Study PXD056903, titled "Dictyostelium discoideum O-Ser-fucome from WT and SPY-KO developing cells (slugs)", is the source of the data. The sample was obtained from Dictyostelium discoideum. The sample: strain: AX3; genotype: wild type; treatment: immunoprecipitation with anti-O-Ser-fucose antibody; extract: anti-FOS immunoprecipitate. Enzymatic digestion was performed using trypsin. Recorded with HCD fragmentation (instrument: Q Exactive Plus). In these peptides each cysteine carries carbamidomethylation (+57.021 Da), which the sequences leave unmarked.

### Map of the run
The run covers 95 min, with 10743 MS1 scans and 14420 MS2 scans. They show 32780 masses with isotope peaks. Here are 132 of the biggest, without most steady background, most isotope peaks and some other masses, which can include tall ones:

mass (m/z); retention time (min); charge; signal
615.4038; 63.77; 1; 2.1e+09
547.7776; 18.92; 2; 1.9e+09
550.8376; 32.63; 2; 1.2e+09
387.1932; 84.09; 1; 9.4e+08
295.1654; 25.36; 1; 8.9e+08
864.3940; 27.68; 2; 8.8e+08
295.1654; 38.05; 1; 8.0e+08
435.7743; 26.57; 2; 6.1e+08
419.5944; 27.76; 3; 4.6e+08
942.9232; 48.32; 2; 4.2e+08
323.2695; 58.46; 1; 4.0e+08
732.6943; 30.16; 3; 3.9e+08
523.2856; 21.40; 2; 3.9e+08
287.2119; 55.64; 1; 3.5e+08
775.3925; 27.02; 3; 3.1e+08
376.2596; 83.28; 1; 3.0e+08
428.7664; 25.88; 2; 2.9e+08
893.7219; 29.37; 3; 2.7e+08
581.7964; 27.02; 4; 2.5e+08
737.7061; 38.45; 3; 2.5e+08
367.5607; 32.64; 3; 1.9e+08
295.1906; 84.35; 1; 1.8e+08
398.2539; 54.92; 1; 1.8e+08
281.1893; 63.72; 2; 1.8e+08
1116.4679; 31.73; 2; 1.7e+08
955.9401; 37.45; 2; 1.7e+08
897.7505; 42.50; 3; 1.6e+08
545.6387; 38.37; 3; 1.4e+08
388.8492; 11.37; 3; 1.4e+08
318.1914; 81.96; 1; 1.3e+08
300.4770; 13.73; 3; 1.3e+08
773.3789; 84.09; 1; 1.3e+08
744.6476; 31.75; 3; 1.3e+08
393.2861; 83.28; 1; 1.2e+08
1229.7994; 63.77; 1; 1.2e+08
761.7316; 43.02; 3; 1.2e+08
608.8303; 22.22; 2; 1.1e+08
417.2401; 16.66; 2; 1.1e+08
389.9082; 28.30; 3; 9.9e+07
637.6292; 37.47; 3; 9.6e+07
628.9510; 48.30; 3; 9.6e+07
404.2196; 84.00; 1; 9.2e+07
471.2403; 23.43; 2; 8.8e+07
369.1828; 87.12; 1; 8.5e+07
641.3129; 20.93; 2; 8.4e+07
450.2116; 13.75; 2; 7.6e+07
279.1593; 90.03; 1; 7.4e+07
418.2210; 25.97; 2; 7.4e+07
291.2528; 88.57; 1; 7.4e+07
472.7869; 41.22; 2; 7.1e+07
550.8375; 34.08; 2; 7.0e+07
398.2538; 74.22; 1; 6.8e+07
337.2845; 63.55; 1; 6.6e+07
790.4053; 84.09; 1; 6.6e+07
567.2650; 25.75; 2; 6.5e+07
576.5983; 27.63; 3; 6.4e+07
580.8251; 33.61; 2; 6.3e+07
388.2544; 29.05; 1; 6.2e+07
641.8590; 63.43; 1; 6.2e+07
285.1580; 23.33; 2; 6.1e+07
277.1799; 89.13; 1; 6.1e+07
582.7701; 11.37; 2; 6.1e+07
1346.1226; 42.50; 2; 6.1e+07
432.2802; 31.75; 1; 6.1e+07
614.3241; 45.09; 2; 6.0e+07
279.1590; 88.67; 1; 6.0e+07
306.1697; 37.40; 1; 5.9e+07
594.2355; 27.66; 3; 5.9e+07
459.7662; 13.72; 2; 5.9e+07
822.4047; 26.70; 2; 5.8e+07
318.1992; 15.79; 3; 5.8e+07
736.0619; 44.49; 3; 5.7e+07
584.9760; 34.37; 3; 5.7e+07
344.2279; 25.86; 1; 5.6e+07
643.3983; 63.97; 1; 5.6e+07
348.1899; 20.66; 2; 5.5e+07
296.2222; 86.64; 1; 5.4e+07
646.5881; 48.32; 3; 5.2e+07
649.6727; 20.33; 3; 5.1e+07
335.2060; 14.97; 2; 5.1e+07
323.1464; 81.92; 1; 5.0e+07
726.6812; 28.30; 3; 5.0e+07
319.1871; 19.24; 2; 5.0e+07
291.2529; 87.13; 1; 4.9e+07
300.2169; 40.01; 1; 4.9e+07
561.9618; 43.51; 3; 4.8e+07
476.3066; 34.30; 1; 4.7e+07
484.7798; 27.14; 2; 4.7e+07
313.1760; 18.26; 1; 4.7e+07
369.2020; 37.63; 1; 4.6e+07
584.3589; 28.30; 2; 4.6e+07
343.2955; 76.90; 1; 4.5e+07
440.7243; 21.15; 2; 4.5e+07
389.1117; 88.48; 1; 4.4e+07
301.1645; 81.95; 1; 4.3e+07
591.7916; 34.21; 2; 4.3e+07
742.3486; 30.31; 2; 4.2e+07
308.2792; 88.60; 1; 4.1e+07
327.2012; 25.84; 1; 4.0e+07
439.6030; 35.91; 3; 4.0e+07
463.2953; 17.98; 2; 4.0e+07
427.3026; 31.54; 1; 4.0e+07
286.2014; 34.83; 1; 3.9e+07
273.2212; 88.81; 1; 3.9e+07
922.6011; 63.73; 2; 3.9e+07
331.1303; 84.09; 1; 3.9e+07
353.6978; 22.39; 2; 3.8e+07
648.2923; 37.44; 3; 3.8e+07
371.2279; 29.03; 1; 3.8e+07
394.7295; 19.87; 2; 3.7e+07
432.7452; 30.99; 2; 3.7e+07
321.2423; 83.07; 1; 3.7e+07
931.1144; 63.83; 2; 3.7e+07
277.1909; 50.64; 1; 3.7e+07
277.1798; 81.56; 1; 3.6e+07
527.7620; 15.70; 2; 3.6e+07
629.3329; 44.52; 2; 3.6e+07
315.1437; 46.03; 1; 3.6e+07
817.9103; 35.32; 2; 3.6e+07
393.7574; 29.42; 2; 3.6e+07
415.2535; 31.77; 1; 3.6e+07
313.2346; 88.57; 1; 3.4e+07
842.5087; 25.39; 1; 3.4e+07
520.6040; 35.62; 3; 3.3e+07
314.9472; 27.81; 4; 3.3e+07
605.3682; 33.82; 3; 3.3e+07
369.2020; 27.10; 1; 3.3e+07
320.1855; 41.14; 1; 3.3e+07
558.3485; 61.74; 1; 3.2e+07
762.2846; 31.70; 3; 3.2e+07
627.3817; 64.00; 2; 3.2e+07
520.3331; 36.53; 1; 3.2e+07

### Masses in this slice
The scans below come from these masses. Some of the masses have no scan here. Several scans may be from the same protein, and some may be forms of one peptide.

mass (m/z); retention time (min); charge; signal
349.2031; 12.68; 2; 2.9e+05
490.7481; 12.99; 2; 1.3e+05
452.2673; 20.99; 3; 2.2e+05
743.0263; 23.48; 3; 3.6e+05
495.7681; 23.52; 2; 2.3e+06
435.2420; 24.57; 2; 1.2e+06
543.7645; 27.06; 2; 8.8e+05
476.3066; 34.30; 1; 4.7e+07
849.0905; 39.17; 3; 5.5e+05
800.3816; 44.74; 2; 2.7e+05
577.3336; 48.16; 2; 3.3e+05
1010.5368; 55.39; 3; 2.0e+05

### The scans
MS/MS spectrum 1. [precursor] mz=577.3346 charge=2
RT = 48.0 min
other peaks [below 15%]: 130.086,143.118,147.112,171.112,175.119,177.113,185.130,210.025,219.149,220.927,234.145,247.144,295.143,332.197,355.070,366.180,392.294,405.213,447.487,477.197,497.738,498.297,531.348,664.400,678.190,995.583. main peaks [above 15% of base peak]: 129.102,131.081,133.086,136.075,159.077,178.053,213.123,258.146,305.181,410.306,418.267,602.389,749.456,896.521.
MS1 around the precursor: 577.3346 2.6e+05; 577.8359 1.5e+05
Candidate: SAVFFAILASK
Chance of being right: 99%
Peaks accounted for: 896.521: y8 | 258.146: b3 | 749.456: y7 | 159.077: b2 | 131.081: a2 | 602.389: y6 | 129.102: y1-H2O | 305.181: y3 | 418.267: y4 | 147.112: y1 | 366.180: internal FFA | 498.297: y9++ | 219.149: internal VF-CO | 295.143: internal FF | 234.145: y2 | 247.144: internal VF | 531.348: y5 | 995.583: y9 | 130.086: y1-NH3 | 185.130: internal AI | 332.197: internal FAI | 405.213: b4 | 143.118: internal AV-CO | 171.112: internal AV

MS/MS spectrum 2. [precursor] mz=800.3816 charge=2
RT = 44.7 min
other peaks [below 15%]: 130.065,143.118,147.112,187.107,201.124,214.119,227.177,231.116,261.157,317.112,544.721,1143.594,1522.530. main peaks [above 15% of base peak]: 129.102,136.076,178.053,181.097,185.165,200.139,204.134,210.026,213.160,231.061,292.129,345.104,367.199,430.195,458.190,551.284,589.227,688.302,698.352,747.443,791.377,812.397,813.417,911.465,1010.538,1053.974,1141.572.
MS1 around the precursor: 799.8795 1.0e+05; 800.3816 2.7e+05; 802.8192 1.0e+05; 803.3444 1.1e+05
Candidate: DDNIMVVNFPSYGK selected as M+1
Chance of being right: 99%
Peaks accounted for: 136.076: immonium Y | 345.104: b3 | 551.284: y5 | 1141.572: y10 | 911.465: y8 | 458.190: b4 | 812.397: y7 | 1010.538: y9 | 129.102: y1-H2O | 204.134: y2 | 430.195: a4 | 231.061: b2 | 589.227: b5 | 688.302: b6 | 367.199: y3 | 791.377: prec-NH3++ | 698.352: y6 | 231.116: internal MV | 147.112: y1 | 187.107: y2-NH3 | 214.119: internal VN | 317.112: a3

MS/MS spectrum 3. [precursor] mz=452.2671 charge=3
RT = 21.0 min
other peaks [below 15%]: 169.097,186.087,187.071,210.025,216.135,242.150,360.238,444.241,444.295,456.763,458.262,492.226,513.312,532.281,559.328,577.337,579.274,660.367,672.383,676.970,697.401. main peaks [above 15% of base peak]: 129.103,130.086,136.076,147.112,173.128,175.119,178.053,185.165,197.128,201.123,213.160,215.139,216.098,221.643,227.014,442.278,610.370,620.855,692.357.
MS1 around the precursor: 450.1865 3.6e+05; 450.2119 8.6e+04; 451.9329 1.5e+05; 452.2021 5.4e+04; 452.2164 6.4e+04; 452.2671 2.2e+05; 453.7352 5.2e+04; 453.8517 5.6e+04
Candidate: ISQSLKSPAPAVR selected as M+1
Chance of being right: 99%
Peaks accounted for: 442.278: y4 | 175.119: y1 | 221.643: y4++ | 620.855: y12++ | 610.370: y6 | 201.123: b2 | 173.128: a2 | 513.312: y5 | 697.401: y7 | 456.763: b9++ | 577.337: y11++

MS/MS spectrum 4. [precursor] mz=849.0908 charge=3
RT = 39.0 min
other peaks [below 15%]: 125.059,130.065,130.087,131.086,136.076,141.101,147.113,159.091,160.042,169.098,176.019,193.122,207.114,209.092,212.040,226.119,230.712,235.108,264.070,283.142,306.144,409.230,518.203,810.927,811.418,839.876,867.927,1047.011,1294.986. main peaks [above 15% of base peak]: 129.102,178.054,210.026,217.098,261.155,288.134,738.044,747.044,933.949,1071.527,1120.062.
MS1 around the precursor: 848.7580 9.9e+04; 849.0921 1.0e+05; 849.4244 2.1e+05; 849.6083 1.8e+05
Candidate: FSAPPSNAFNVRPVEPAEEMINK selected as M+1
Chance of being right: 60%
Peaks accounted for: 747.044: y20+++ | 217.098: b2-H2O | 129.102: y1-H2O | 1120.062: y20++ | 261.155: y2 | 288.134: b3-H2O | 1071.527: y19++ | 147.113: y1 | 207.114: a2 | 306.144: b3 | 130.087: y1-NH3 | 235.108: b2

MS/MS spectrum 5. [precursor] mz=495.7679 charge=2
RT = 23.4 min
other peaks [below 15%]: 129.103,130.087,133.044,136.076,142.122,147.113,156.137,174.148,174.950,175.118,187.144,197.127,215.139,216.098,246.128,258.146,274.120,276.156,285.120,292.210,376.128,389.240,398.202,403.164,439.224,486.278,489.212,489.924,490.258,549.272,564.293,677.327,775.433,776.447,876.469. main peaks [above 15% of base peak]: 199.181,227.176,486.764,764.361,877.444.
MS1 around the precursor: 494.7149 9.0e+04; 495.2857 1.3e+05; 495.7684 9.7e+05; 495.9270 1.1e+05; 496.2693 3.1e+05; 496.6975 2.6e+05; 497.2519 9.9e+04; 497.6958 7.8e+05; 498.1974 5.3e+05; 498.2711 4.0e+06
Candidate: LLSQCLEK
Chance of being right: 99%
Peaks accounted for: 764.361: y6 | 199.181: a2 | 227.176: b2 | 486.764: prec-H2O++ | 877.444: y7 | 129.103: y1-H2O | 376.128: internal SQC | 147.113: y1 | 216.098: internal SQ | 549.272: y4 | 130.087: y1-NH3 | 258.146: y2-H2O | 389.240: y3 | 246.128: internal CL-CO | 403.164: internal CLE | 276.156: y2 | 133.044: immonium C(cam) | 677.327: y5 | 274.120: internal CL | 489.212: internal LSQC | 439.224: y7++

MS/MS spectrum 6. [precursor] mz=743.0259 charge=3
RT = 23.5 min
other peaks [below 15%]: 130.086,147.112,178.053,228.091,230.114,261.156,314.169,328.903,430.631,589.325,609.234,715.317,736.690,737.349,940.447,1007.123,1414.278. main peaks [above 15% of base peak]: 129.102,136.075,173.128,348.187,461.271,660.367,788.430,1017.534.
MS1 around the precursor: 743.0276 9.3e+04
Candidate: TVKPNTNCYMTQQAQISNK selected as M+1
Chance of being right: 85%
Peaks accounted for: 129.102: y1-H2O | 348.187: y3 | 136.075: immonium Y | 173.128: a2 | 788.430: y7 | 1017.534: y9 | 660.367: y6 | 461.271: y4 | 589.325: y5 | 261.156: y2 | 147.112: y1 | 736.690: prec-H2O+++ | 230.114: internal TQ | 130.086: y1-NH3

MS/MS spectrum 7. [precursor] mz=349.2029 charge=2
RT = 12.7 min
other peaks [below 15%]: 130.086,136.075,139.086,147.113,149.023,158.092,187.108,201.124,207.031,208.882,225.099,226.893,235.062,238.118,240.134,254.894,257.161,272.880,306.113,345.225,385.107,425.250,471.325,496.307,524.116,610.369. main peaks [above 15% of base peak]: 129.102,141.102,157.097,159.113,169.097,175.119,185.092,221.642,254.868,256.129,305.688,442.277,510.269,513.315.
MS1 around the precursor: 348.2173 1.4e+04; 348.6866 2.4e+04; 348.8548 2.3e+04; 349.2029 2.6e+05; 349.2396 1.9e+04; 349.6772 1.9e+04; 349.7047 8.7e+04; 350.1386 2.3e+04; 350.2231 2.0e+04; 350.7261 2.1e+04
Candidate: SPAPAVR
Chance of being right: 99%
Peaks accounted for: 442.277: y4 | 513.315: y5 | 157.097: a2 | 185.092: b2 | 305.688: y6++ | 256.129: b3 | 141.102: internal PA-CO | 175.119: y1 | 169.097: internal PA | 221.642: y4++ | 257.161: y5++ | 345.225: y3 | 158.092: y1-NH3 | 238.118: b3-H2O | 610.369: y6 | 425.250: y4-NH3 | 240.134: internal APA

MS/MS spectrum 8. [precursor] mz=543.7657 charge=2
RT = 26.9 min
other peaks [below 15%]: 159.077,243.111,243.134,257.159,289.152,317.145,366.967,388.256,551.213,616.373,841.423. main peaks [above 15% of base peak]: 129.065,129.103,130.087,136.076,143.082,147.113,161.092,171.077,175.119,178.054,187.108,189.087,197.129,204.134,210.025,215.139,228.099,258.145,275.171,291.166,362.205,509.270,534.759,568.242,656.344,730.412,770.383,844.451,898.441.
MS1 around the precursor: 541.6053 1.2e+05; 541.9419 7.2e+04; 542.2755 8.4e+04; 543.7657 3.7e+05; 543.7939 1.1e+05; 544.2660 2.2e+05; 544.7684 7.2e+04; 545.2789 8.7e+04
Candidate: STGANFFASGK
Chance of being right: 99%
Peaks accounted for: 898.441: y9 | 189.087: b2 | 161.092: a2 | 129.103: y1-H2O | 534.759: prec-H2O++ | 147.113: y1 | 291.166: y3 | 770.383: y7 | 509.270: y5 | 130.087: y1-NH3 | 187.108: y2-NH3 | 362.205: y4 | 228.099: b3-H2O | 171.077: b2-H2O | 204.134: y2 | 656.344: y6 | 129.065: internal GA | 841.423: y8 | 317.145: b4 | 159.077: internal TG | 243.111: internal GAN | 289.152: a4

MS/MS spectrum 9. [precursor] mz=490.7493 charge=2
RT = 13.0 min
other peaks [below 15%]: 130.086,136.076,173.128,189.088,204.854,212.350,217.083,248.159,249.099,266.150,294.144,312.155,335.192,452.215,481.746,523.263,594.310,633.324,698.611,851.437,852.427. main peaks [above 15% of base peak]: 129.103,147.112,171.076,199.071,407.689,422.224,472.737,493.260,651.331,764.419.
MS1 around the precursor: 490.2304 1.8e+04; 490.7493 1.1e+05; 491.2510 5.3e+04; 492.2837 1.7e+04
Candidate: ESLGTASSTK
Chance of being right: 99%
Peaks accounted for: 651.331: y7 | 129.103: y1-H2O | 493.260: y5 | 422.224: y4 | 764.419: y8 | 147.112: y1 | 199.071: b2-H2O | 594.310: y6 | 312.155: b3-H2O | 335.192: y3 | 633.324: y7-H2O | 217.083: b2 | 481.746: prec-H2O++ | 130.086: y1-NH3 | 189.088: a2 | 248.159: y2 | 851.437: y9

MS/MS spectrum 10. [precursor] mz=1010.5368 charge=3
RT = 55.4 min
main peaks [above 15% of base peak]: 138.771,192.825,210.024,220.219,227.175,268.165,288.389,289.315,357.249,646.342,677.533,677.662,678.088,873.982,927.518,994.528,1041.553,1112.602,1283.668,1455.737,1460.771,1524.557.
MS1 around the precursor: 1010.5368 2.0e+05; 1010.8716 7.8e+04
Candidate: GYGPIYSIASAPGLILATGNANPALSSDPIK selected as M+1
Chance of being right: 90%
Peaks accounted for: 1283.668: y13 | 646.342: y6 | 927.518: y9 | 357.249: y3 | 268.165: internal GPI | 1041.553: y10 | 1460.771: b15 | 1455.737: y15 | 1112.602: y11 | 227.175: internal LI

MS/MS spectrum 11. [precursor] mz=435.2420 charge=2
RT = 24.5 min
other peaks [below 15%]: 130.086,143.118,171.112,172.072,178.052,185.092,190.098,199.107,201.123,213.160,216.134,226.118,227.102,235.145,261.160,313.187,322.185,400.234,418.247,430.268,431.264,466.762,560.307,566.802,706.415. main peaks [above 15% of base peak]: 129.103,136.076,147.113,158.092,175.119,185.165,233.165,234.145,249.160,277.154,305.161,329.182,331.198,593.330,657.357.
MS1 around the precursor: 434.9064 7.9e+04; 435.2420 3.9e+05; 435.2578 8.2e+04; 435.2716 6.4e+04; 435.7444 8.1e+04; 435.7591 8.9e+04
Candidate: YIYVPSK
Chance of being right: 99%
Peaks accounted for: 136.076: immonium Y | 331.198: y3 | 249.160: a2 | 593.330: y5 | 277.154: b2 | 129.103: y1-H2O | 147.113: y1 | 234.145: y2 | 130.086: y1-NH3 | 313.187: y3-H2O | 706.415: y6 | 430.268: y4 | 185.092: internal PS | 216.134: y2-H2O

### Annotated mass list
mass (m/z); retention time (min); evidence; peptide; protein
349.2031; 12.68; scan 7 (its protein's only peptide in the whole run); SPAPAVR; Zinc finger CHCC-type domain-containing protein (Q55GR1) (rests on one peptide)
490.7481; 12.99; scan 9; ESLGTASSTK; nola2
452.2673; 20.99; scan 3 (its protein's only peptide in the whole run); ISQSLKSPAPAVR selected as M+1; Zinc finger CHCC-type domain-containing protein (Q55GR1) (rests on one peptide)
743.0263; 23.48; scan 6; TVKPNTNCYMTQQAQISNK selected as M+1; sort1
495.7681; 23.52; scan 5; LLSQCLEK; nola2
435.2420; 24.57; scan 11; YIYVPSK; nola2
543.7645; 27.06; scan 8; STGANFFASGK; mdhB
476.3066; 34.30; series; probably a PEG-type polymer or detergent, one of a series with steps of C2H4O; -
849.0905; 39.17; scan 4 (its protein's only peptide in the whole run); FSAPPSNAFNVRPVEPAEEMINK selected as M+1 (uncertain); Zinc finger CHCC-type domain-containing protein (Q55GR1), if the peptide is right (rests on one peptide)
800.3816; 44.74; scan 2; DDNIMVVNFPSYGK selected as M+1; sort1
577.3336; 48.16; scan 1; SAVFFAILASK; sort1
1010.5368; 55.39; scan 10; GYGPIYSIASAPGLILATGNANPALSSDPIK selected as M+1; sort1

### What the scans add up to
- Scans 1, 2, 6 and 10: 4 peptides of PDZ domain-containing protein (sort1, Q54GL5). These scans cover residues 91-104, 188-198, 407-437 and 568-586 of its 771 residues.
- Scans 3 and 7: 2 peptides of Zinc finger CHCC-type domain-containing protein (DDB_G0267552, Q55GR1). These scans cover residues 11-23 of its 99 residues. Scan 4 may belong here too.
- Scans 5, 9 and 11: 3 peptides of H/ACA ribonucleoprotein complex subunit 2 (nola2, Q54H53). These scans cover residues 96-112 and 131-138 of its 144 residues.